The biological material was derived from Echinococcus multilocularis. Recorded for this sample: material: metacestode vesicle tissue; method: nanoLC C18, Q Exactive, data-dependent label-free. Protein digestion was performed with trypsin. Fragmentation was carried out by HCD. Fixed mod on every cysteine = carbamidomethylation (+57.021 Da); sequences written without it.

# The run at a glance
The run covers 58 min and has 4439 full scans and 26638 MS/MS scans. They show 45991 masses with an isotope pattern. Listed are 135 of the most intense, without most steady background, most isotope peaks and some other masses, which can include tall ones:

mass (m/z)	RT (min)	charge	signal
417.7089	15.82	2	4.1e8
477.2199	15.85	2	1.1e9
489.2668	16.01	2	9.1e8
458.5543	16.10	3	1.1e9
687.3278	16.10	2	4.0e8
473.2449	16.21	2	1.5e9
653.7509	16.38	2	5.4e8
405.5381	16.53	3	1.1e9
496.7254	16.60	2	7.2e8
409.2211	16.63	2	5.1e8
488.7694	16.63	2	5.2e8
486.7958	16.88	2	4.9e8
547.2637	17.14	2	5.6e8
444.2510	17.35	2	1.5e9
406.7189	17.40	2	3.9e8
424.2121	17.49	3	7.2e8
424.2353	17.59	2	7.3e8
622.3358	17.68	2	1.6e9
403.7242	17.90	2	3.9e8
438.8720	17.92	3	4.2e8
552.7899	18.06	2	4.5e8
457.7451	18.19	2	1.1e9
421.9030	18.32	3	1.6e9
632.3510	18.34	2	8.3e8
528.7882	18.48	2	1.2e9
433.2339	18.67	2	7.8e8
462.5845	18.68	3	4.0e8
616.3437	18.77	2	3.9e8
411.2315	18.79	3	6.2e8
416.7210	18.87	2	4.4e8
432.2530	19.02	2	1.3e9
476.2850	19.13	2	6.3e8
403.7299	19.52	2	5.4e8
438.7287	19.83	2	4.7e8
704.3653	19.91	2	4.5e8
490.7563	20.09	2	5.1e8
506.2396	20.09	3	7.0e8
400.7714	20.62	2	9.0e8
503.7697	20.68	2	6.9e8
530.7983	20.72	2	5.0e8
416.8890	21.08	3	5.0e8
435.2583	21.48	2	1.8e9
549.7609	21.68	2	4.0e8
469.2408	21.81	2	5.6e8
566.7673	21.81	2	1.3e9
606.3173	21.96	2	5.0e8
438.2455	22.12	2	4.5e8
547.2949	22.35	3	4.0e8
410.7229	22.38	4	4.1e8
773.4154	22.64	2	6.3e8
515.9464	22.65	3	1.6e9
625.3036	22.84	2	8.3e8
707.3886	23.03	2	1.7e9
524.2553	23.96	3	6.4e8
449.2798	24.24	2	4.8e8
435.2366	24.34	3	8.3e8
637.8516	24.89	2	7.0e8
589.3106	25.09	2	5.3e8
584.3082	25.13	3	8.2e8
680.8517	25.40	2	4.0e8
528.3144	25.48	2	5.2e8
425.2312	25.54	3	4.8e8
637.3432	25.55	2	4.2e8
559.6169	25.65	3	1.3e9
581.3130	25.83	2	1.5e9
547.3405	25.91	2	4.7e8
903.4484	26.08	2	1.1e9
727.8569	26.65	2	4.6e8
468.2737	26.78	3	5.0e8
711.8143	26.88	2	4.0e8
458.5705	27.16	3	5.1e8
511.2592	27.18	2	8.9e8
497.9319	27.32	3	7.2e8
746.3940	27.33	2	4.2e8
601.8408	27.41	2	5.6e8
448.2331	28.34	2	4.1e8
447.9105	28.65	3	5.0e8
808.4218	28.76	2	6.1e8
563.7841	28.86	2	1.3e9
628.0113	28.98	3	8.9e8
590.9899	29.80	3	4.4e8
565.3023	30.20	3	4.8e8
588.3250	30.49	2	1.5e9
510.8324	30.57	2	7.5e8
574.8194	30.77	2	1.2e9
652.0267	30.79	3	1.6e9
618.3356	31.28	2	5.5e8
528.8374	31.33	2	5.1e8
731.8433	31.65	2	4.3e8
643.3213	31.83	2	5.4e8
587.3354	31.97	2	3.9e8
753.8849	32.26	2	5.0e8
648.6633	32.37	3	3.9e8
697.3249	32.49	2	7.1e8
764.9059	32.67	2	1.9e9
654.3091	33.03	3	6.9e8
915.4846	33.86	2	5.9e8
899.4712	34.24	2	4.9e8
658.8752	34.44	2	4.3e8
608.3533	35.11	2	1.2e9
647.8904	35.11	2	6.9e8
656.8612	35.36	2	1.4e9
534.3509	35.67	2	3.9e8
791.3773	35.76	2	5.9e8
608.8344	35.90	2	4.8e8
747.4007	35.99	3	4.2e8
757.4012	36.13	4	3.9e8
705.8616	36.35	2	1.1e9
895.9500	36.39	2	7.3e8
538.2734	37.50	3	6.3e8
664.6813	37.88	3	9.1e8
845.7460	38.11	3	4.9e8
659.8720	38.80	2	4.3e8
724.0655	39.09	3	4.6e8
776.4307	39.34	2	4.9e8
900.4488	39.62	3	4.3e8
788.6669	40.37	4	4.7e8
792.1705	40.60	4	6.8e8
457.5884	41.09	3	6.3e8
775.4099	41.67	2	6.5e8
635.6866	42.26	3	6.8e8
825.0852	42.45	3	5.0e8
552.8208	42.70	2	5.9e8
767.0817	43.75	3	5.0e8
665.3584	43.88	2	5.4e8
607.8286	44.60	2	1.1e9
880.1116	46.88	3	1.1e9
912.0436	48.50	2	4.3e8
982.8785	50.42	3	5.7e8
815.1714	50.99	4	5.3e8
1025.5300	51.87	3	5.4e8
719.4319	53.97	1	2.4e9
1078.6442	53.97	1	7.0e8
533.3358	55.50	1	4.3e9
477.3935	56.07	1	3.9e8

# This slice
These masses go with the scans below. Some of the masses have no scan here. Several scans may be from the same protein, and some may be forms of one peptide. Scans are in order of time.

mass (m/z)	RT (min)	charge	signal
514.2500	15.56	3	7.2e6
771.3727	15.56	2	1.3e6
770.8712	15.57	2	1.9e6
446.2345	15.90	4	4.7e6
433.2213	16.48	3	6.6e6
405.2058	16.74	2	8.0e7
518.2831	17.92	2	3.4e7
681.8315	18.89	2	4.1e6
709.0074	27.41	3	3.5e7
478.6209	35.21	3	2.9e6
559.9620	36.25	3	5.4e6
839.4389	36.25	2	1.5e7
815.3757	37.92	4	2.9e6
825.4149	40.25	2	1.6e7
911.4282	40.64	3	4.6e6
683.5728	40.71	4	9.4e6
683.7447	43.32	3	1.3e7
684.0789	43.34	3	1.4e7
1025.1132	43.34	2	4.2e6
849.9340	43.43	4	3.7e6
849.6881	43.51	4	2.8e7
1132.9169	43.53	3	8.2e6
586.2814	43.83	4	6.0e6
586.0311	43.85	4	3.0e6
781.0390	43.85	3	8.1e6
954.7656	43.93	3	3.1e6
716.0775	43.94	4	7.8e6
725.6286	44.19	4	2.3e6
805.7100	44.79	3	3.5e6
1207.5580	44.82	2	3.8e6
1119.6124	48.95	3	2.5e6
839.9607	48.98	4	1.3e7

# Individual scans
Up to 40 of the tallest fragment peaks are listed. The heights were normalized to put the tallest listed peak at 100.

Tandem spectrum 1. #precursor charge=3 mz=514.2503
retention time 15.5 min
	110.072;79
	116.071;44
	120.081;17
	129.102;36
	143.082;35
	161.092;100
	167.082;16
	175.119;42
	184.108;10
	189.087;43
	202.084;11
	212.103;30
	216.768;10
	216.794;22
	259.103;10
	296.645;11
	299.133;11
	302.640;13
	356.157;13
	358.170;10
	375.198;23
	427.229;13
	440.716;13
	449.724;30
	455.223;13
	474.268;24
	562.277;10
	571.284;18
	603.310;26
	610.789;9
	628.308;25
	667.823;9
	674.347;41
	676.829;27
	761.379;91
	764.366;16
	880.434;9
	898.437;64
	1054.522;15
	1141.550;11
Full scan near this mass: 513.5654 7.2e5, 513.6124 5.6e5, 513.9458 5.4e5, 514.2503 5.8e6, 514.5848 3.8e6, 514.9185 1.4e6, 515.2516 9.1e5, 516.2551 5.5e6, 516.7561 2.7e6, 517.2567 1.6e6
Candidates:
1) TSPNSGVHSAEVAER	0.99
Source protein: Calcium-transporting ATPase (EmuJ_000790100, A0A068YDN3)
Peak annotations:
161.092	a(2)
761.379	y(7)
110.072	imm(H)
898.437	y(8)
189.087	b(2)
175.119	y(1)
674.347	y(6)
449.724	y(8)^2
212.103	internal PN
676.829	y(13)^2
603.310	y(5)
628.308	y(12)^2
474.268	y(4)
375.198	y(3)
571.284	y(11)^2
1054.522	y(10)
455.223	internal PNSGV
440.716	y(8)-H2O^2
356.157	internal PNSG
1141.550	y(11)
202.084	internal NS
299.133	internal SPN
259.103	internal NSG
358.170	y(3)-NH3
562.277	y(11)-H2O^2
184.108	internal PN-CO
880.434	y(8)-H2O
667.823	y(13)-H2O^2

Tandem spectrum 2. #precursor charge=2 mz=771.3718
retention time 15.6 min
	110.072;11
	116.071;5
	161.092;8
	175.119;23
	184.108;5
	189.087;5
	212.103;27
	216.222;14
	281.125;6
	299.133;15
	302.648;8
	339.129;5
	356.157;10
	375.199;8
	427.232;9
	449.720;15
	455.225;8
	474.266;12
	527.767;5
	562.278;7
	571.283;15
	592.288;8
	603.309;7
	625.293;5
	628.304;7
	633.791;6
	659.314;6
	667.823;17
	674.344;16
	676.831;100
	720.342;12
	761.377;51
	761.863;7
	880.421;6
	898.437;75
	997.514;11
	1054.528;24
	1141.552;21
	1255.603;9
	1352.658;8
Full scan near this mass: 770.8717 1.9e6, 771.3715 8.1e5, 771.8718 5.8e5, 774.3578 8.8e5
Candidates:
1) TSPNSGVHSAEVAER isolated at M+1	0.99
Source protein: Calcium-transporting ATPase (EmuJ_000790100, A0A068YDN3)
Peak annotations:
676.831	y(13)^2
898.437	y(8)
761.377	y(7)
212.103	internal PN
1054.528	y(10)
175.119	y(1)
1141.552	y(11)
667.823	y(13)-H2O^2
674.344	y(6)
571.283	y(11)^2
299.133	internal SPN
449.720	y(8)^2
474.266	y(4)
720.342	y(14)^2
997.514	y(9)
110.072	imm(H)
356.157	internal PNSG
1255.603	y(12)
455.225	internal PNSGV
161.092	a(2)
1352.658	y(13)
375.199	y(3)
628.304	y(12)^2
603.309	y(5)
761.863	precursor-H2O^2
562.278	y(11)-H2O^2
281.125	internal SPN-H2O
880.421	y(8)-H2O
184.108	internal PN-CO
189.087	b(2)
527.767	y(10)^2
625.293	b(7)-H2O

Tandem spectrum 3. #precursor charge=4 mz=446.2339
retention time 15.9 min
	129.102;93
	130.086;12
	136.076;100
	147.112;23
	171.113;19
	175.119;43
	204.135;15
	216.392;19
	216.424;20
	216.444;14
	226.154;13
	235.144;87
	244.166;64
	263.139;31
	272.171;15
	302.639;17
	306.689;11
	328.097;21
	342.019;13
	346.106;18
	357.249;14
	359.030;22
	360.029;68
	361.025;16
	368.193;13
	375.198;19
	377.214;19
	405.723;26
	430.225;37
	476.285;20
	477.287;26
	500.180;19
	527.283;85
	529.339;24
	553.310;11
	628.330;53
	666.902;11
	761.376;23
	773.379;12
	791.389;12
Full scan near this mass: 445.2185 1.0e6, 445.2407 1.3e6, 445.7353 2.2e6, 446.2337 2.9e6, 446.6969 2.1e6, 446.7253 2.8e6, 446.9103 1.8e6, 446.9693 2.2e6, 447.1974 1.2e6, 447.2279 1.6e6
Against scan 1, the neutral mass is about 241.18 Da heavier. Shared peaks include that scan's y(1), y(3) and y(7).
Candidates:
1) LKTSPNSGVHSAEVAER	0.60
Source protein: Calcium-transporting ATPase (EmuJ_000790100, A0A068YDN3), if the peptide is right
Peak annotations:
175.119	y(1)
761.376	y(7)
375.198	y(3)

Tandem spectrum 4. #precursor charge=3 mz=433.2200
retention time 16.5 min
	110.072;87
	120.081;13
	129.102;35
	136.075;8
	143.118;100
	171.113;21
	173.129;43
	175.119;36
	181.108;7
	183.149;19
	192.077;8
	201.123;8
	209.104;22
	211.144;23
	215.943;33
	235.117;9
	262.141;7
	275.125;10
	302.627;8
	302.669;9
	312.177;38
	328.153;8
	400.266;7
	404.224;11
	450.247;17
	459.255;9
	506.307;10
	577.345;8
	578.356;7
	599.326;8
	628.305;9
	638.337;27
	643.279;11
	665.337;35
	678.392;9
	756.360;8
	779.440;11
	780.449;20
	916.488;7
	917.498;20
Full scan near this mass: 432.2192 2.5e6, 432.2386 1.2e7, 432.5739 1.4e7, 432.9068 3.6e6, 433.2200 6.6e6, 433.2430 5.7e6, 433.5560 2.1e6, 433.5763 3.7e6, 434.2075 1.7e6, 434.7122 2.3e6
Candidates:
1) GLQDKIESDHR	0.55
Source protein: Calcium-transporting ATPase (EmuJ_000790100, A0A068YDN3), if the peptide is right
Peak annotations:
143.118	a(2)
110.072	imm(H)
312.177	y(2)
175.119	y(1)
171.113	b(2)
643.279	y(5)
756.360	y(6)
Apparently also in the isolation window: AVAHHTTAAFIR, charge 3, m/z 432.24; its peaks: y(4) 506.307, y(5) 577.345, y(6) 678.392, y(7) 779.440

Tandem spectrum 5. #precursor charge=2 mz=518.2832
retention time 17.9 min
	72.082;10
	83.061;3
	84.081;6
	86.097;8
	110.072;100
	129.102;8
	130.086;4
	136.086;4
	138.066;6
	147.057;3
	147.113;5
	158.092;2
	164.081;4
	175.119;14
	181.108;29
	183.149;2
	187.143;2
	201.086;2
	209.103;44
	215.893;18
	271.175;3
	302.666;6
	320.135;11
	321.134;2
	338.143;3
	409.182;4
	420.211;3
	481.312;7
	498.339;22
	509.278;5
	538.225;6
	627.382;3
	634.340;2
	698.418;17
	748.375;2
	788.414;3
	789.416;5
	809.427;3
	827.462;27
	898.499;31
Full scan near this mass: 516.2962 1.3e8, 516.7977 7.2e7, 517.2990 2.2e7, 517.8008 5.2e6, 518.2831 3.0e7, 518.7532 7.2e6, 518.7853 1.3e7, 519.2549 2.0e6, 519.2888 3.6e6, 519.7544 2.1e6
Candidates:
1) HAEAEPLLR	0.99
Source protein: Coatomer subunit epsilon (EmuJ_000981700, A0A068YC43)
Peak annotations:
110.072	imm(H)
209.103	b(2)
898.499	y(8)
181.108	a(2)
827.462	y(7)
498.339	y(4)
698.418	y(6)
175.119	y(1)
320.135	b(3)-H2O
86.097	imm(L/I)
481.312	y(4)-NH3
538.225	b(5)
509.278	precursor-H2O^2
409.182	b(4)
627.382	y(5)
338.143	b(3)
271.175	y(2)-NH3
201.086	internal AE
158.092	y(1)-NH3

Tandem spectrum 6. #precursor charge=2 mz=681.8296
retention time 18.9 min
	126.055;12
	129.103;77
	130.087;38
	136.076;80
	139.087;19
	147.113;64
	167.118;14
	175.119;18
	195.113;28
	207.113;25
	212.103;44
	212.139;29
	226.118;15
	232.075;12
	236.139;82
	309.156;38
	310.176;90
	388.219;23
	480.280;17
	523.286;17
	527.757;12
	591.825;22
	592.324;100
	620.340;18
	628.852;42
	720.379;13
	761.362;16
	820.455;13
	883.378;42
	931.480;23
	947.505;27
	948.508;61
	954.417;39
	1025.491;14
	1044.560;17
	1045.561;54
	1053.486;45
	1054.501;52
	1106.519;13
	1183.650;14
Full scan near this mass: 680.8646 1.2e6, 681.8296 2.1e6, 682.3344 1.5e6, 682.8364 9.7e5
Candidates:
1) PPNPTSSSDAVYK	0.99
Source protein: Calcium-transporting ATPase (EmuJ_000790100, A0A068YDN3)
Peak annotations:
310.176	y(2)
136.076	imm(Y)
129.103	y(1)-H2O
147.113	y(1)
1054.501	y(10)
1053.486	b(11)
212.103	internal PN
883.378	b(9)
954.417	b(10)
309.156	b(3)
130.087	y(1)-NH3
195.113	b(2)
480.280	y(4)
1025.491	a(11)
167.118	a(2)
527.757	y(10)^2

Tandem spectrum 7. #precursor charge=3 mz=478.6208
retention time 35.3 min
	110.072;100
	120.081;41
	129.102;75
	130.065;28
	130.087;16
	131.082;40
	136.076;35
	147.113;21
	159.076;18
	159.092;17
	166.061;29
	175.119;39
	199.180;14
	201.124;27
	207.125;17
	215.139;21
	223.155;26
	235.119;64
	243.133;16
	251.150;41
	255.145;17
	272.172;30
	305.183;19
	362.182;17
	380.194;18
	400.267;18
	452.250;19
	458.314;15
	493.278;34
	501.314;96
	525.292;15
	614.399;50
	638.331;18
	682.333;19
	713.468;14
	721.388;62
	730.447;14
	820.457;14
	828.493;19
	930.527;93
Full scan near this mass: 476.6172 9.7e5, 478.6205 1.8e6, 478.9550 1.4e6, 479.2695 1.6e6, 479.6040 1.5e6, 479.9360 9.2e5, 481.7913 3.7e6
Candidates:
1) HLELLDVLTKPR	0.99
Source protein: coproporphyrinogen oxidase (EmuJ_000930300, A0A068YAS2)
Peak annotations:
110.072	imm(H)
501.314	y(4)
721.388	b(6)
614.399	y(5)
251.150	b(2)
175.119	y(1)
493.278	b(4)
272.172	y(2)
223.155	a(2)
215.139	internal LT
828.493	y(7)
400.267	y(3)
380.194	b(3)
362.182	b(3)-H2O
255.145	y(2)-NH3
243.133	internal LE
820.457	b(7)
713.468	y(6)

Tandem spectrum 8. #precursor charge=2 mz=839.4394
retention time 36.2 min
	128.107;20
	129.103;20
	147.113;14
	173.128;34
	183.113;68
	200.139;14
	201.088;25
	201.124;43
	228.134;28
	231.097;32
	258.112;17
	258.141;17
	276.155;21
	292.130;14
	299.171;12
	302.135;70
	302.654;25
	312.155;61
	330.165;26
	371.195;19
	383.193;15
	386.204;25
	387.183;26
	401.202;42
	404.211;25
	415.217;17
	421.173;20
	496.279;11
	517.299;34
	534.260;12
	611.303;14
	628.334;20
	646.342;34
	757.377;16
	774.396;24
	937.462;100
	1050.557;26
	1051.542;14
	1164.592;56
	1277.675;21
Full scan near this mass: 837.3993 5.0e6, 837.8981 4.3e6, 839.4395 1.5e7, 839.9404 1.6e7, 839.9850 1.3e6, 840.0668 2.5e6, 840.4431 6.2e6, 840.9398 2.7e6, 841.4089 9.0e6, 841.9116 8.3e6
Candidates:
1) VTEALNIYQELQEK	0.99
Source protein: Coatomer subunit epsilon (EmuJ_000981700, A0A068YC43)
Peak annotations:
937.462	y(7)
302.135	internal TEA
183.113	b(2)-H2O
312.155	b(3)-H2O
1164.592	y(9)
201.124	b(2)
401.202	b(4)
173.128	a(2)
517.299	y(4)
646.342	y(5)
231.097	internal TE
228.134	internal LN
330.165	b(3)
387.183	y(3)-NH3
1050.557	y(8)
386.204	y(3)-H2O
404.211	y(3)
201.088	internal EA
774.396	y(6)
1277.675	y(10)
276.155	y(2)
129.103	y(1)-H2O
421.173	internal YQE
628.334	b(6)
371.195	internal QEL
258.141	y(2)-H2O
415.217	internal TEAL
757.377	y(6)-NH3
383.193	b(4)-H2O
611.303	b(6)-NH3
292.130	internal YQ
200.139	internal LN-CO
147.113	y(1)
299.171	internal ALN
534.260	internal IYQE
496.279	b(5)-H2O

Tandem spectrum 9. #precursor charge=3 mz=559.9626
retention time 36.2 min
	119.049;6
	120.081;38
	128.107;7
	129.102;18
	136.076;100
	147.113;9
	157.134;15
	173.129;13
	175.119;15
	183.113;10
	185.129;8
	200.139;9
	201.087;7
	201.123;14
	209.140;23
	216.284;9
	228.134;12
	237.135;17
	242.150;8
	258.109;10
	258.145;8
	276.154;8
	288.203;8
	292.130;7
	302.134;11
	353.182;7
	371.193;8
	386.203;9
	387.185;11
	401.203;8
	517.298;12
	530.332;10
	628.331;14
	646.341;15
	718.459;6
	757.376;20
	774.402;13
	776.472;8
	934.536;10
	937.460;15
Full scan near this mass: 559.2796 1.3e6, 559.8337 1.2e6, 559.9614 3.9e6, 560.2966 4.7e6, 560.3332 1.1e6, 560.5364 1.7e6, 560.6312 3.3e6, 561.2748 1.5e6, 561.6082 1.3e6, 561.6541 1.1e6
The same neutral mass as scan 8, in a different charge state and at about the same time. Shared peaks include scan 8's b(4), b(6), y(1), y(2), y(4), y(5), y(6) and y(7).
Candidates:
1) VTEALNIYQELQEK	0.99
Source protein: Coatomer subunit epsilon (EmuJ_000981700, A0A068YC43)
Peak annotations:
136.076	imm(Y)
757.376	y(6)-NH3
129.102	y(1)-H2O
937.460	y(7)
646.341	y(5)
157.134	internal AL-CO
201.123	b(2)
628.331	b(6)
173.129	a(2)
774.402	y(6)
517.298	y(4)
228.134	internal LN
302.134	internal TEA
387.185	y(3)-NH3
183.113	b(2)-H2O
258.109	internal QE
200.139	internal LN-CO
386.203	y(3)-H2O
147.113	y(1)
276.154	y(2)
258.145	y(2)-H2O
371.193	internal QEL
401.203	b(4)
242.150	internal LQ
185.129	internal AL
292.130	internal YQ
353.182	internal QEL-H2O
201.087	internal EA

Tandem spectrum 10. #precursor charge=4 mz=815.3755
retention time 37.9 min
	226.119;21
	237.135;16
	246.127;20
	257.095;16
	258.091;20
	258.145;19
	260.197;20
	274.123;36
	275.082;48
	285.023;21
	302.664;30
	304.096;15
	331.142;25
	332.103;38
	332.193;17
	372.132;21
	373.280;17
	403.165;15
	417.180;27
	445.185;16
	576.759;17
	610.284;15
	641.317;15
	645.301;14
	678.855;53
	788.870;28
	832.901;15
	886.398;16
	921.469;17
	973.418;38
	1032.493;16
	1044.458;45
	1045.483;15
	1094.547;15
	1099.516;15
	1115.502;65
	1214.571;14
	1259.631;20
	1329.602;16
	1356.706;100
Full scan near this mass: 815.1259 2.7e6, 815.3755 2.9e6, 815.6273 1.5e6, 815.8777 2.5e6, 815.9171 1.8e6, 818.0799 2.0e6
Candidates: not identified

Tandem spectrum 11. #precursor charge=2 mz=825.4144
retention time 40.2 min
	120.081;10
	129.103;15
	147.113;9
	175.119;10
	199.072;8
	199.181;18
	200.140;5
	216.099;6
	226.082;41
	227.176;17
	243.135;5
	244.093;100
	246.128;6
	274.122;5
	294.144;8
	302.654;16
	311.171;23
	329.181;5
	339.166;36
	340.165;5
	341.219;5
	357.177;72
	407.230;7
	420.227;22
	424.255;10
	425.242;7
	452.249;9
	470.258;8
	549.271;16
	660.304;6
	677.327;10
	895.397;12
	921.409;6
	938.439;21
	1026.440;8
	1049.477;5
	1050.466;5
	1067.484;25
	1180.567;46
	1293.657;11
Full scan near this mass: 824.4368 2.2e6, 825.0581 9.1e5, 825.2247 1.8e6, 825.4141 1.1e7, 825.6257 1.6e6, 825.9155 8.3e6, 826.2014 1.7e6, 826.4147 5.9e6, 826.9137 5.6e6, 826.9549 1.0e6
Candidates:
1) ENLILENFQECLK	0.99
Source protein: Coatomer subunit epsilon (EmuJ_000981700, A0A068YC43)
Peak annotations:
244.093	b(2)
357.177	b(3)
1180.567	y(9)
226.082	b(2)-H2O
339.166	b(3)-H2O
1067.484	y(8)
420.227	y(3)
938.439	y(7)
199.181	internal LI-CO
227.176	internal LI
549.271	y(4)
129.103	y(1)-H2O
1293.657	y(10)
120.081	imm(F)
677.327	y(5)
452.249	b(4)-H2O
147.113	y(1)
470.258	b(4)
246.128	internal CL-CO
216.099	a(2)
660.304	y(5)-NH3
921.409	y(7)-NH3
243.135	internal LE
341.219	internal NLI
329.181	a(3)
274.122	internal CL
1049.477	y(8)-H2O

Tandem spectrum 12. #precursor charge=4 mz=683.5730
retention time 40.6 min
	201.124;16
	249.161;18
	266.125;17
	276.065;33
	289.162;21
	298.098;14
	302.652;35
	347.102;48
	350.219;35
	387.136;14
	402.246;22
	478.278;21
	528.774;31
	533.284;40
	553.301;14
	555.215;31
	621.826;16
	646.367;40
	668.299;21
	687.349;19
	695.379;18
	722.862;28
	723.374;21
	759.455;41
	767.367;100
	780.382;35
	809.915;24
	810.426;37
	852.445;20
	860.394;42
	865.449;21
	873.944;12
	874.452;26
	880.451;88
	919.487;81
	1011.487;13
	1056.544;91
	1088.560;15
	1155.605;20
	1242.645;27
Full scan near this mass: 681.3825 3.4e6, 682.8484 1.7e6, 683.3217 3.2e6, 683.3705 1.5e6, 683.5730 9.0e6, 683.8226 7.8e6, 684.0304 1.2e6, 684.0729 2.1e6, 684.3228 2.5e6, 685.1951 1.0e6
Candidates:
1) VLHQSSDLMCDAMSVHCLLMINR isolated at M+1	0.99
Source protein: Coatomer subunit epsilon (EmuJ_000981700, A0A068YC43)
Peak annotations:
767.367	b(7)
1056.544	y(8)
880.451	b(8)
919.487	y(7)
347.102	internal CDA
860.394	y(14)^2
759.455	y(6)
533.284	y(4)
646.367	y(5)
350.219	b(3)
780.382	y(13)^2
276.065	internal CD
528.774	y(8)^2
722.862	y(12)^2
1242.645	y(10)
402.246	y(3)
478.278	b(4)
289.162	y(2)
1155.605	y(9)
687.349	y(11)^2
266.125	internal HQ
621.826	y(10)^2
298.098	internal HC
1011.487	b(9)

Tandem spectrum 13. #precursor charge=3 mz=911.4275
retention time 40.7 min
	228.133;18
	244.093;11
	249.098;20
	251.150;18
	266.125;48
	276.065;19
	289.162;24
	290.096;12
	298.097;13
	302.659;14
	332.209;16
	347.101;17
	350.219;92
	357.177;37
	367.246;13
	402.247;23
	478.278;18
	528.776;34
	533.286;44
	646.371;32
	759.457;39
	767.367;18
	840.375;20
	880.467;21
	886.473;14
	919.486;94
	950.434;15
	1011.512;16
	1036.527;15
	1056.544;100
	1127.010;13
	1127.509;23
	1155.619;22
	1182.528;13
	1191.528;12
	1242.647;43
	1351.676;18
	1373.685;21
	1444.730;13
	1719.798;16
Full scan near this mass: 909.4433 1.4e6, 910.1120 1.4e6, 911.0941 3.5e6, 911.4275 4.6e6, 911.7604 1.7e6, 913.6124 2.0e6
Candidates:
1) VLHQSSDLMCDAMSVHCLLMINR isolated at M+2	0.99
Source protein: Coatomer subunit epsilon (EmuJ_000981700, A0A068YC43)
Peak annotations:
1056.544	y(8)
919.486	y(7)
350.219	b(3)
266.125	internal HQ
533.286	y(4)
1242.647	y(10)
759.457	y(6)
528.776	y(8)^2
646.371	y(5)
289.162	y(2)
402.247	y(3)
1127.509	y(19)^2+i
1155.619	y(9)
1373.685	y(11)
276.065	internal CD
228.133	internal IN
251.150	internal LH
767.367	b(7)
478.278	b(4)
347.101	internal CDA
1719.798	y(14)
332.209	b(3)-H2O
1127.010	y(19)^2
298.097	internal HC
1182.528	y(20)-NH3^2
1444.730	y(12)
290.096	internal SSD

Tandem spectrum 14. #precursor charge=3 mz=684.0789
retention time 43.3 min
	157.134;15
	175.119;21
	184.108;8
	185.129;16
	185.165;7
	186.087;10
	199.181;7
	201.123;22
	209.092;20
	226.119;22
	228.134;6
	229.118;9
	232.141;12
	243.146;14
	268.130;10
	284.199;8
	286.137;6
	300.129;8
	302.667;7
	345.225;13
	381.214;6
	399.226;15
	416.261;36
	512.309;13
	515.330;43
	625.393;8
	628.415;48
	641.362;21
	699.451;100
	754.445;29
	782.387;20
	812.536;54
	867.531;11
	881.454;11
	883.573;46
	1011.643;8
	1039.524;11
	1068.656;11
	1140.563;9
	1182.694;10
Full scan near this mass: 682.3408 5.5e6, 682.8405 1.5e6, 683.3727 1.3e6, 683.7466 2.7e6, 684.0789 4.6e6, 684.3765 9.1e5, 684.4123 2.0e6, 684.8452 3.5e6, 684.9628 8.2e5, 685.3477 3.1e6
Candidates:
1) NKPSTLLLNGQAIALVALGR isolated at M+1	0.99
Source protein: Coatomer subunit epsilon (EmuJ_000981700, A0A068YC43)
Peak annotations:
699.451	y(7)
812.536	y(8)
628.415	y(6)
883.573	y(9)
515.330	y(5)
416.261	y(4)
754.445	b(7)
226.119	b(2)-NH3
175.119	y(1)
641.362	b(6)
185.129	internal AI
157.134	internal AI-CO
399.226	internal PSTL
243.146	b(2)
345.225	y(3)
512.309	internal PSTLL
232.141	y(2)
1068.656	y(11)
867.531	b(8)
1182.694	y(12)
186.087	internal GQ
300.129	internal NGQ
284.199	internal ALV
625.393	internal PSTLLL
228.134	internal LN

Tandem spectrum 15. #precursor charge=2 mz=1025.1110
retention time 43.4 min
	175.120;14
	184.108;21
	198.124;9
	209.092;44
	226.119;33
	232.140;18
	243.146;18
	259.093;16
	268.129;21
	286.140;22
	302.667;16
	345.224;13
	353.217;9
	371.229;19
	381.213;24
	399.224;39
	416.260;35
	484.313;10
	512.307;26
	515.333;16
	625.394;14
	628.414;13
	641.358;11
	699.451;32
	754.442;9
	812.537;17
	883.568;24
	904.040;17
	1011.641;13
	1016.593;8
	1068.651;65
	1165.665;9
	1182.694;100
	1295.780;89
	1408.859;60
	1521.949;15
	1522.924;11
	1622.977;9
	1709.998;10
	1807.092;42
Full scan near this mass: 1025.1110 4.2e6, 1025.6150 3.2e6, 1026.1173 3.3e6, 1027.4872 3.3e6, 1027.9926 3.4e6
Candidates:
1) NKPSTLLLNGQAIALVALGR	0.99
Source protein: Coatomer subunit epsilon (EmuJ_000981700, A0A068YC43)
Peak annotations:
1182.694	y(12)
1295.780	y(13)
1068.651	y(11)
1408.859	y(14)
1807.092	y(18)
399.224	internal PSTL
416.260	y(4)
226.119	b(2)-NH3
699.451	y(7)
512.307	internal PSTLL
883.568	y(9)
286.140	internal PST
268.129	internal PST-H2O
232.140	y(2)
243.146	b(2)
812.537	y(8)
904.040	y(18)^2
515.333	y(5)
1521.949	y(15)
625.394	internal PSTLLL
175.120	y(1)
1011.641	y(10)
345.224	y(3)
628.414	y(6)
641.358	b(6)
1709.998	y(17)
754.442	b(7)
1165.665	y(12)-NH3
1622.977	y(16)
1016.593	precursor-NH3^2

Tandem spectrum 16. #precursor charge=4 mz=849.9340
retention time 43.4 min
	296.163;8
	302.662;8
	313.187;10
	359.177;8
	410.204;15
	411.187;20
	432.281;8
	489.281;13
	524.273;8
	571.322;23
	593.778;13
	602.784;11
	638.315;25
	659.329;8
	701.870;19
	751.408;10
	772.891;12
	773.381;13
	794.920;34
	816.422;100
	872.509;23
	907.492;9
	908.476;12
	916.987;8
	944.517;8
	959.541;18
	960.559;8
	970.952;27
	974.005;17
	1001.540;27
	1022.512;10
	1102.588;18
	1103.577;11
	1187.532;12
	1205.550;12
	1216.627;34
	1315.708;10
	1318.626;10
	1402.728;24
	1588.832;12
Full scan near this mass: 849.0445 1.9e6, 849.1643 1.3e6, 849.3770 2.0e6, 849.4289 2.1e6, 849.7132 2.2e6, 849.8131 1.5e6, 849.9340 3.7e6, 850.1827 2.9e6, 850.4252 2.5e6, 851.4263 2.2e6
Candidates:
1) QALDIDPSHSASLLN(deam)MISVSVNTGKPTESLNR isolated at M+1	0.50
2) QALDIDPSHSASLLNMISVSVNTGKPTESLNR isolated at M+2	0.40
Source protein: Coatomer subunit epsilon (EmuJ_000981700, A0A068YC43)
Peak annotations (first sequence):
816.422	y(7)
1216.627	y(11)
794.920	y(15)^2
1001.540	y(9)
638.315	b(6)-H2O
1402.728	y(13)
411.187	b(4)-NH3
701.870	y(13)^2
1102.588	y(10)
410.204	b(4)-H2O
773.381	b(15)-H2O^2
489.281	y(4)
1588.832	y(15)
1205.550	b(12)-NH3
908.476	y(17)-NH3^2
602.784	b(12)-H2O^2
1315.708	y(12)
1318.626	b(13)-NH3
313.187	b(3)
751.408	y(14)^2
524.273	b(5)-NH3
296.163	b(3)-NH3
916.987	y(17)^2
659.329	b(13)-H2O^2
944.517	y(8)

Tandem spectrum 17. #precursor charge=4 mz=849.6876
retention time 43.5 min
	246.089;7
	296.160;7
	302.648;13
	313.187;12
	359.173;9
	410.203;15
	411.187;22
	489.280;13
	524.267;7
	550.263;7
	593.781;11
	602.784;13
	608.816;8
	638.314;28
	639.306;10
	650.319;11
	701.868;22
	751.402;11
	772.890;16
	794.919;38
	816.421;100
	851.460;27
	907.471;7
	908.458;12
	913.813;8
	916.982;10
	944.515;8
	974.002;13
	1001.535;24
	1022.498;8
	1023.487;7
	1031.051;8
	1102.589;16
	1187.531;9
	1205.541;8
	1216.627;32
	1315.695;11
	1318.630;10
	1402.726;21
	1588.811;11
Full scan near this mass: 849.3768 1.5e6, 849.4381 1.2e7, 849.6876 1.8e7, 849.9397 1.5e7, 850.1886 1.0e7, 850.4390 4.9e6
Candidates:
1) QALDIDPSHSASLLNMISVSVNTGKPTESLNR isolated at M+1	0.90
Source protein: Coatomer subunit epsilon (EmuJ_000981700, A0A068YC43)
Peak annotations:
816.421	y(7)
794.919	y(15)^2
1216.627	y(11)
638.314	b(6)-H2O
851.460	y(16)^2
1001.535	y(9)
411.187	b(4)-NH3
701.868	y(13)^2
1402.726	y(13)
1102.589	y(10)
772.890	b(15)-H2O^2
410.203	b(4)-H2O
974.002	y(18)^2
602.784	b(12)-H2O^2
489.280	y(4)
313.187	b(3)
1315.695	y(12)
751.402	y(14)^2
1318.630	b(13)-NH3
916.982	y(17)^2
359.173	internal LNM
944.515	y(8)
1205.541	b(12)-NH3
913.813	y(26)^3
608.816	y(11)^2
246.089	internal NM
296.160	b(3)-NH3
524.267	b(5)-NH3

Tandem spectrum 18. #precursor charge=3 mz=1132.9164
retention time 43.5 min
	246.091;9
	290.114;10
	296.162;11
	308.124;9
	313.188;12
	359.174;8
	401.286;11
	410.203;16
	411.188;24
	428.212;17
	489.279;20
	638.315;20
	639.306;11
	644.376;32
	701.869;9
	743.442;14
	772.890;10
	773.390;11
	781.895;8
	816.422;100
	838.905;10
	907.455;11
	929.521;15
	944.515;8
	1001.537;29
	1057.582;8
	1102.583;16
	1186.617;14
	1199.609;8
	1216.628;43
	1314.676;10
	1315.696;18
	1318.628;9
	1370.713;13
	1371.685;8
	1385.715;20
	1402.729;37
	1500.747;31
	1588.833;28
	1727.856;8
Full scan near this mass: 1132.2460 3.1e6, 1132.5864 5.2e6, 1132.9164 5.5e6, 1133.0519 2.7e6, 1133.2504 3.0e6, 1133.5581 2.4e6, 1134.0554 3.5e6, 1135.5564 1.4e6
Candidates:
1) QALDIDPSHSASLLNMISVSVNTGKPTESLNR isolated at M+2	0.85
Source protein: Coatomer subunit epsilon (EmuJ_000981700, A0A068YC43)
Peak annotations:
816.422	y(7)
1216.628	y(11)
1402.729	y(13)
1001.537	y(9)
1588.833	y(15)
411.188	b(4)-NH3
1385.715	y(13)-NH3
638.315	b(6)-H2O
489.279	y(4)
1315.696	y(12)
428.212	b(4)
1102.583	y(10)
410.203	b(4)-H2O
313.188	b(3)
296.162	b(3)-NH3
773.390	b(15)-H2O^2+i
772.890	b(15)-H2O^2
838.905	b(16)-NH3^2
1318.628	b(13)-NH3
246.091	internal NM
701.869	y(13)^2
944.515	y(8)
781.895	b(15)^2
1199.609	y(11)-NH3
359.174	internal LNM

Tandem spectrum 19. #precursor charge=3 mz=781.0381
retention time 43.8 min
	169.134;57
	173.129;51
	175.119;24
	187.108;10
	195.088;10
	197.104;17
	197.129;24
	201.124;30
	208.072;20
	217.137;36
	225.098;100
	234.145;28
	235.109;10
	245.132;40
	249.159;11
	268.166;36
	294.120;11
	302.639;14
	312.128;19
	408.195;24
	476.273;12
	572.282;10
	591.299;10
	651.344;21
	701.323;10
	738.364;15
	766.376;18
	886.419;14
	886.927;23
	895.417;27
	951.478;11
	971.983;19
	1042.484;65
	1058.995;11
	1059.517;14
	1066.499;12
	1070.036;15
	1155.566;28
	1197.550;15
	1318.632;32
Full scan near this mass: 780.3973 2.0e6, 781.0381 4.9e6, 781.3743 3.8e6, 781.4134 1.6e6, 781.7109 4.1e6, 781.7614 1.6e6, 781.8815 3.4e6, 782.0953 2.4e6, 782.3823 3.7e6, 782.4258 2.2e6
Candidates:
1) SHSFLESLDKMDNVFDELSK	0.99
Source protein: Coatomer subunit epsilon (EmuJ_000981700, A0A068YC43)
Peak annotations:
225.098	b(2)
234.145	y(2)
312.128	b(3)
197.104	a(2)
1197.550	y(10)
738.364	y(6)
476.273	y(4)
1066.499	y(9)
294.120	b(3)-H2O
1058.995	y(18)^2
951.478	y(8)
572.282	b(5)
701.323	b(6)
591.299	y(5)
Apparently also in the isolation window: IMYLFEDYLAER, charge 2, m/z 781.88; its peaks: y(1) 175.119, b(2) 245.132, b(3) 408.195, y(5) 651.344, y(6) 766.376, y(7) 895.417, y(8) 1042.484, y(9) 1155.566, y(10) 1318.632

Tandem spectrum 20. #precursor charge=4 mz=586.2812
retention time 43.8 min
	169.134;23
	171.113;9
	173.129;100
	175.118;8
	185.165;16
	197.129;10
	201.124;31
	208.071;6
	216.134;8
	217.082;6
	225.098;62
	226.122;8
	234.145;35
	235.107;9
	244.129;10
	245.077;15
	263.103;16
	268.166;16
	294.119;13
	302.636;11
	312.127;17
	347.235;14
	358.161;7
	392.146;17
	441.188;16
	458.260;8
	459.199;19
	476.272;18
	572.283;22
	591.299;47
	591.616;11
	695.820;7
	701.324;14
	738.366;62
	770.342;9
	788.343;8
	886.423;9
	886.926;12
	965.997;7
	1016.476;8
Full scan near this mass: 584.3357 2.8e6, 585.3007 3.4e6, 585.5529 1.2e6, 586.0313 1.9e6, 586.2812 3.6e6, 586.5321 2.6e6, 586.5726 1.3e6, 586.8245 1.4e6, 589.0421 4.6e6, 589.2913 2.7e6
Candidates:
1) SHSFLESLDKMDNVFDELSK isolated at M+1	0.98
Source protein: Coatomer subunit epsilon (EmuJ_000981700, A0A068YC43)
Peak annotations:
173.129	internal SL-CO
738.366	y(6)
225.098	b(2)
591.299	y(5)
234.145	y(2)
201.124	internal SL
572.283	b(5)
459.199	b(4)
476.272	y(4)
312.127	b(3)
392.146	internal FDE
263.103	internal FD
441.188	b(4)-H2O
245.077	internal DE
701.324	b(6)
294.119	b(3)-H2O
244.129	internal DK
770.342	b(7)-H2O
235.107	internal SF
458.260	y(4)-H2O
216.134	y(2)-H2O
1016.476	b(9)
695.820	b(12)^2
358.161	internal DEL
217.082	internal ES

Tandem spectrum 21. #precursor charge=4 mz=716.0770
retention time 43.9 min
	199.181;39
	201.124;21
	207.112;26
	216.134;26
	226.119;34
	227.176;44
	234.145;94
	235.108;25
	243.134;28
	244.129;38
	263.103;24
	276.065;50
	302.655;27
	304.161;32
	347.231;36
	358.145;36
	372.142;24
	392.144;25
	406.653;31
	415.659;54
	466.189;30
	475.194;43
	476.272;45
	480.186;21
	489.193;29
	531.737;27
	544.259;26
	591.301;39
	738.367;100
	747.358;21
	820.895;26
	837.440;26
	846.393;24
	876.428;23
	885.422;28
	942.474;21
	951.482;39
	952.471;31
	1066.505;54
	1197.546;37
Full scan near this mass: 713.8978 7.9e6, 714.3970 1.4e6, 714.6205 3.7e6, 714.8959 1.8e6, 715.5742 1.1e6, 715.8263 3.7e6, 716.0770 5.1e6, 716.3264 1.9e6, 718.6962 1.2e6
Candidates:
1) DCDKSHSFLESLDKMDNVFDELSK isolated at M+2	0.99
Source protein: Coatomer subunit epsilon (EmuJ_000981700, A0A068YC43)
Peak annotations:
738.367	y(6)
234.145	y(2)
415.659	b(7)^2
1066.505	y(9)
276.065	b(2)
476.272	y(4)
591.301	y(5)
951.482	y(8)
244.129	internal DK
1197.546	y(10)
347.231	y(3)
406.653	b(7)-H2O^2
489.193	b(8)^2
243.134	internal LE
885.422	y(15)^2
820.895	y(14)^2
216.134	y(2)-H2O
837.440	y(7)
207.112	internal SF-CO
235.108	internal SF
392.144	internal FDE
372.142	b(6)^2
263.103	internal FD
480.186	b(8)-H2O^2
201.124	internal SL

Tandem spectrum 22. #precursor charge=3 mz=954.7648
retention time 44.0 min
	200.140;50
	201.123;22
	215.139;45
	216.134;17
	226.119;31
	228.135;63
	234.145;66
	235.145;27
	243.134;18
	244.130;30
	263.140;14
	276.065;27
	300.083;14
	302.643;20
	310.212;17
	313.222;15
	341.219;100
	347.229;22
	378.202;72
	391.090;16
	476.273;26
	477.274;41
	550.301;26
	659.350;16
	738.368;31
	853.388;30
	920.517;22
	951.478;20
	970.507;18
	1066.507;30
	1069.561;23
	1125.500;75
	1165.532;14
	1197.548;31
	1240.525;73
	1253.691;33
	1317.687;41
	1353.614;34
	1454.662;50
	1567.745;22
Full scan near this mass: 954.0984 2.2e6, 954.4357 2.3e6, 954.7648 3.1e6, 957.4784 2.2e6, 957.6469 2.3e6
Candidates:
1) DCDKSHSFLESLDKMDNVFDELSK isolated at M+3	0.90
Source protein: Coatomer subunit epsilon (EmuJ_000981700, A0A068YC43)
Peak annotations:
234.145	y(2)
1197.548	y(10)
738.368	y(6)
1066.507	y(9)
276.065	b(2)
476.273	y(4)
347.229	y(3)
951.478	y(8)
216.134	y(2)-H2O
391.090	b(3)

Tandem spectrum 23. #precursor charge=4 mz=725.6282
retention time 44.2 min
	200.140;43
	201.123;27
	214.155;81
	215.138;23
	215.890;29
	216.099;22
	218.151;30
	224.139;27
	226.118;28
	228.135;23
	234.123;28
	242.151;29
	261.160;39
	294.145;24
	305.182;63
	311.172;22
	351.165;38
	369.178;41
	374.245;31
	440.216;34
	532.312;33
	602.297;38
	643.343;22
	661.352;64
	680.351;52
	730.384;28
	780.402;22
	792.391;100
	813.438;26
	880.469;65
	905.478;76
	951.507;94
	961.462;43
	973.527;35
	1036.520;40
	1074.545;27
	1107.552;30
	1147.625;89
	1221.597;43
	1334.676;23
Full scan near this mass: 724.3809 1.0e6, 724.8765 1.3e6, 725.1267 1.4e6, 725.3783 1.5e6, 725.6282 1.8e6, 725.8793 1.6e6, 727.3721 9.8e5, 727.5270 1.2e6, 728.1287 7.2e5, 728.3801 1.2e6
Candidates:
1) QLSGAYTKEEIVDKLNAMLMENISAK isolated at M+3	0.90
Source protein: Coatomer subunit epsilon (EmuJ_000981700, A0A068YC43)
Peak annotations:
792.391	y(7)
214.155	a(2)
905.478	y(8)
661.352	y(6)
305.182	y(3)
200.140	y(2)-H2O
961.462	b(9)-NH3
1221.597	y(11)
369.178	b(4)-NH3
1036.520	y(9)
602.297	b(6)-H2O
440.216	b(5)-NH3
532.312	y(5)
218.151	y(2)
242.151	b(2)
224.139	b(2)-H2O
201.123	y(2)-NH3
228.135	internal LN
1334.676	y(12)
311.172	b(3)-H2O
643.343	y(6)-H2O
780.402	y(14)-H2O^2
216.099	internal SGA

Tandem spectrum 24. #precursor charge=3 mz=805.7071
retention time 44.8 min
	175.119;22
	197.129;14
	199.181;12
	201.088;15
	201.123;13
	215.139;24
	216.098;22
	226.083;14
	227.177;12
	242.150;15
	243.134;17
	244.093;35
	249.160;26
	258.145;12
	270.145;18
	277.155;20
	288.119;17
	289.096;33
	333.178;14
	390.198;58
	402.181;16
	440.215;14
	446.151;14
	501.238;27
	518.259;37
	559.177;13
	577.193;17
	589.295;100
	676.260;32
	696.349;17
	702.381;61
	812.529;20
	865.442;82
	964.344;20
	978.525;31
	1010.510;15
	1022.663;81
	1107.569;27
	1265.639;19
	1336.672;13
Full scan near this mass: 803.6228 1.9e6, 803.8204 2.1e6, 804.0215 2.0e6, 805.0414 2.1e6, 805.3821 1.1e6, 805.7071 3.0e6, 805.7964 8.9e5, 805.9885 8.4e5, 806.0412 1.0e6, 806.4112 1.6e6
Candidates:
1) NEDSMVCQLASAELYLAQGGEK isolated at M+2	0.99
Source protein: Coatomer subunit epsilon (EmuJ_000981700, A0A068YC43)
Peak annotations:
589.295	y(6)
865.442	y(8)
702.381	y(7)
390.198	y(4)
518.259	y(5)
244.093	b(2)
289.096	internal CQ
676.260	b(6)
978.525	y(9)
1107.569	y(10)
249.160	internal LY-CO
215.139	internal EL-CO
216.098	a(2)
277.155	internal LY
964.344	b(8)
1265.639	y(12)
288.119	internal SAE
243.134	internal EL
577.193	b(5)
402.181	internal CQL
201.088	internal AE
242.150	internal QL
333.178	y(3)
446.151	b(4)
226.083	b(2)-H2O
559.177	b(5)-H2O
1336.672	y(13)
258.145	y(2)-H2O

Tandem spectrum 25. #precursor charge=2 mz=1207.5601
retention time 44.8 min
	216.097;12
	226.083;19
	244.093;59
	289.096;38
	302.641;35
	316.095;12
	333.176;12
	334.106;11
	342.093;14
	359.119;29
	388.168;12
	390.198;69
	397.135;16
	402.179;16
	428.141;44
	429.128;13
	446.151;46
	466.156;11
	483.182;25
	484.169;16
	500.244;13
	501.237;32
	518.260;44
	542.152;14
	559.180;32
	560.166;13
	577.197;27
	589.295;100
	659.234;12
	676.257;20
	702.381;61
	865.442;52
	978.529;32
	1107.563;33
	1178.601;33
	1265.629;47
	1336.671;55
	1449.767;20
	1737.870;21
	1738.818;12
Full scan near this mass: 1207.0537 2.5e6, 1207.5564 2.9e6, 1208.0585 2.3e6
Candidates:
1) NEDSMVCQLASAELYLAQGGEK isolated at M+1	0.99
Source protein: Coatomer subunit epsilon (EmuJ_000981700, A0A068YC43)
Peak annotations:
589.295	y(6)
390.198	y(4)
702.381	y(7)
244.093	b(2)
1336.671	y(13)
865.442	y(8)
1265.629	y(12)
446.151	b(4)
428.141	b(4)-H2O
518.260	y(5)
289.096	internal CQ
1107.563	y(10)
1178.601	y(11)
501.237	y(5)-NH3
978.529	y(9)
559.180	b(5)-H2O
359.119	b(3)
577.197	b(5)
1737.870	y(16)
676.257	b(6)
1449.767	y(14)
226.083	b(2)-H2O
402.179	internal CQL
342.093	b(3)-NH3
429.128	b(4)-NH3
560.166	b(5)-NH3
500.244	y(5)-H2O
316.095	internal DSM-H2O
216.097	a(2)
388.168	internal VCQ
659.234	b(6)-NH3
333.176	y(3)
334.106	internal DSM

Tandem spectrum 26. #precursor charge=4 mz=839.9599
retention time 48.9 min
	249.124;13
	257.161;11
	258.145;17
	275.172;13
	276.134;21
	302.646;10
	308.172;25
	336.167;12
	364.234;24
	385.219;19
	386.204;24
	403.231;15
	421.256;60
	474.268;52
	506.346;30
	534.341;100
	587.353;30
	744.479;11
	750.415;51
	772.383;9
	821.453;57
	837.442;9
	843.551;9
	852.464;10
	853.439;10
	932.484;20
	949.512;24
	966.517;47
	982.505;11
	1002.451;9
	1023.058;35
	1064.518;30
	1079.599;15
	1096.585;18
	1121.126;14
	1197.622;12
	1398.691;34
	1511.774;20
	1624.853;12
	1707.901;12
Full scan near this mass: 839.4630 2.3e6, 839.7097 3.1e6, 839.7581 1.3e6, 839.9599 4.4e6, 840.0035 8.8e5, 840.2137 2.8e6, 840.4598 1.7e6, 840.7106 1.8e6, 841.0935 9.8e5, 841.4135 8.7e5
Candidates:
1) LLHGIPIVSPEFRDEIDLLTFQAYIAQQK isolated at M+2	0.99
Source protein: Coatomer subunit epsilon (EmuJ_000981700, A0A068YC43)
Peak annotations:
534.341	b(5)
421.256	b(4)
821.453	y(7)
474.268	y(4)
750.415	y(6)
966.517	b(17)^2
1023.058	b(18)^2
587.353	y(5)
506.346	a(5)
308.172	internal LHG
364.234	b(3)
386.204	y(3)-NH3
949.512	y(8)
276.134	internal FQ
932.484	y(8)-NH3
385.219	y(3)-H2O
1096.585	y(9)
258.145	y(2)-NH3
403.231	y(3)
1079.599	b(19)^2
1121.126	b(20)-H2O^2
275.172	y(2)
249.124	internal TF
1197.622	y(10)
257.161	y(2)-H2O
744.479	b(7)
852.464	b(15)^2
843.551	b(8)

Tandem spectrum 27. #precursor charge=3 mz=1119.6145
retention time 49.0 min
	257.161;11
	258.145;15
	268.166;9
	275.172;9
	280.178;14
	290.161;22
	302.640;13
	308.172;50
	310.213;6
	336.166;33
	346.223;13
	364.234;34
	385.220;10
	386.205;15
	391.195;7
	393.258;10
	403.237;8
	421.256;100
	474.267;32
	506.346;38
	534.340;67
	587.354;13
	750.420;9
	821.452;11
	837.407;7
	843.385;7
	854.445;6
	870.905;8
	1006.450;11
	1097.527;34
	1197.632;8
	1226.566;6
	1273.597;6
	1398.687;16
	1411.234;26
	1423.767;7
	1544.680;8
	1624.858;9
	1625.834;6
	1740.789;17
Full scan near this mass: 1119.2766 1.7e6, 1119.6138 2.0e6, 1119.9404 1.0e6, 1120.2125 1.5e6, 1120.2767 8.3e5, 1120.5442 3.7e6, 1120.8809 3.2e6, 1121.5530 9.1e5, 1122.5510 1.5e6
Candidates:
1) LLHGIPIVSPEFRDEIDLLTFQAYIAQQK isolated at M+2	0.90
Source protein: Coatomer subunit epsilon (EmuJ_000981700, A0A068YC43)
Peak annotations:
421.256	b(4)
534.340	b(5)
308.172	internal LHG
506.346	a(5)
364.234	b(3)
474.267	y(4)
1411.234	y(24)^2
258.145	y(2)-NH3
386.205	y(3)-NH3
587.354	y(5)
346.223	b(3)-H2O
257.161	y(2)-H2O
821.452	y(7)
385.220	y(3)-H2O
393.258	a(4)
750.420	y(6)
268.166	internal GIP
275.172	y(2)
1197.632	y(10)
403.237	y(3)
310.213	internal PIV

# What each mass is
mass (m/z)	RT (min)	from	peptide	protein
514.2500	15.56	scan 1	TSPNSGVHSAEVAER	Calcium-transporting ATPase (A0A068YDN3)
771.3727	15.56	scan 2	TSPNSGVHSAEVAER isolated at M+1	Calcium-transporting ATPase (A0A068YDN3)
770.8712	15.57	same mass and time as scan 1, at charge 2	TSPNSGVHSAEVAER	Calcium-transporting ATPase (A0A068YDN3)
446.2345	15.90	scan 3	LKTSPNSGVHSAEVAER (uncertain)	Calcium-transporting ATPase (A0A068YDN3), if the peptide is right
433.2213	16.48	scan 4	GLQDKIESDHR (uncertain)	Calcium-transporting ATPase (A0A068YDN3), if the peptide is right
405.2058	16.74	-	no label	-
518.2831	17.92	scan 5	HAEAEPLLR	Coatomer subunit epsilon (A0A068YC43)
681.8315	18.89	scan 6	PPNPTSSSDAVYK	Calcium-transporting ATPase (A0A068YDN3)
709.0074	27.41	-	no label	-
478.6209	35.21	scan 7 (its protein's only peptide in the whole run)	HLELLDVLTKPR	coproporphyrinogen oxidase (A0A068YAS2) (rests on one peptide)
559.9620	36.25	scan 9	VTEALNIYQELQEK	Coatomer subunit epsilon (A0A068YC43)
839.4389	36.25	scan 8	VTEALNIYQELQEK	Coatomer subunit epsilon (A0A068YC43)
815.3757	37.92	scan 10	no label	-
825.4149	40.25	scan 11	ENLILENFQECLK	Coatomer subunit epsilon (A0A068YC43)
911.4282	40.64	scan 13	VLHQSSDLMCDAMSVHCLLMINR isolated at M+2	Coatomer subunit epsilon (A0A068YC43)
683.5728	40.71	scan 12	VLHQSSDLMCDAMSVHCLLMINR isolated at M+1	Coatomer subunit epsilon (A0A068YC43)
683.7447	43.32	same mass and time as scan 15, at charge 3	NKPSTLLLNGQAIALVALGR	Coatomer subunit epsilon (A0A068YC43)
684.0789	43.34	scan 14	NKPSTLLLNGQAIALVALGR isolated at M+1	Coatomer subunit epsilon (A0A068YC43)
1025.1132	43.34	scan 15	NKPSTLLLNGQAIALVALGR	Coatomer subunit epsilon (A0A068YC43)
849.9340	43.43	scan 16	QALDIDPSHSASLLN(deam)MISVSVNTGKPTESLNR isolated at M+1 (uncertain)	Coatomer subunit epsilon (A0A068YC43)
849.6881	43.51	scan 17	QALDIDPSHSASLLNMISVSVNTGKPTESLNR isolated at M+1	Coatomer subunit epsilon (A0A068YC43)
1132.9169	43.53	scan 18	QALDIDPSHSASLLNMISVSVNTGKPTESLNR isolated at M+2	Coatomer subunit epsilon (A0A068YC43)
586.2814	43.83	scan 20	SHSFLESLDKMDNVFDELSK isolated at M+1	Coatomer subunit epsilon (A0A068YC43)
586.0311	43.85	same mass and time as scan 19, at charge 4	SHSFLESLDKMDNVFDELSK	Coatomer subunit epsilon (A0A068YC43)
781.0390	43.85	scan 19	SHSFLESLDKMDNVFDELSK	Coatomer subunit epsilon (A0A068YC43)
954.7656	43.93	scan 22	DCDKSHSFLESLDKMDNVFDELSK isolated at M+3	Coatomer subunit epsilon (A0A068YC43)
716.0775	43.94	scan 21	DCDKSHSFLESLDKMDNVFDELSK isolated at M+2	Coatomer subunit epsilon (A0A068YC43)
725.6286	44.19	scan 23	QLSGAYTKEEIVDKLNAMLMENISAK isolated at M+3	Coatomer subunit epsilon (A0A068YC43)
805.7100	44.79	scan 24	NEDSMVCQLASAELYLAQGGEK isolated at M+2	Coatomer subunit epsilon (A0A068YC43)
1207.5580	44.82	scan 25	NEDSMVCQLASAELYLAQGGEK isolated at M+1	Coatomer subunit epsilon (A0A068YC43)
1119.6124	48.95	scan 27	LLHGIPIVSPEFRDEIDLLTFQAYIAQQK isolated at M+2	Coatomer subunit epsilon (A0A068YC43)
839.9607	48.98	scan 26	LLHGIPIVSPEFRDEIDLLTFQAYIAQQK isolated at M+2	Coatomer subunit epsilon (A0A068YC43)

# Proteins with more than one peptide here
- Scans 1, 2 and 6: 2 peptides of Calcium-transporting ATPase (EmuJ_000790100, A0A068YDN3). These scans cover residues 2-14 and 54-68 of its 1322 residues. Scans 3 and 4 may belong here too.
- Scans 5, 8, 9, 11, 12, 13, 14, 15, 16, 17, 18, 19, 20, 21, 22, 23, 24, 25, 26 and 27: 11 peptides of Coatomer subunit epsilon (EmuJ_000981700, A0A068YC43). These scans cover residues 12-53, 79-104, 128-150, 165-261 and 268-291 of its 299 residues.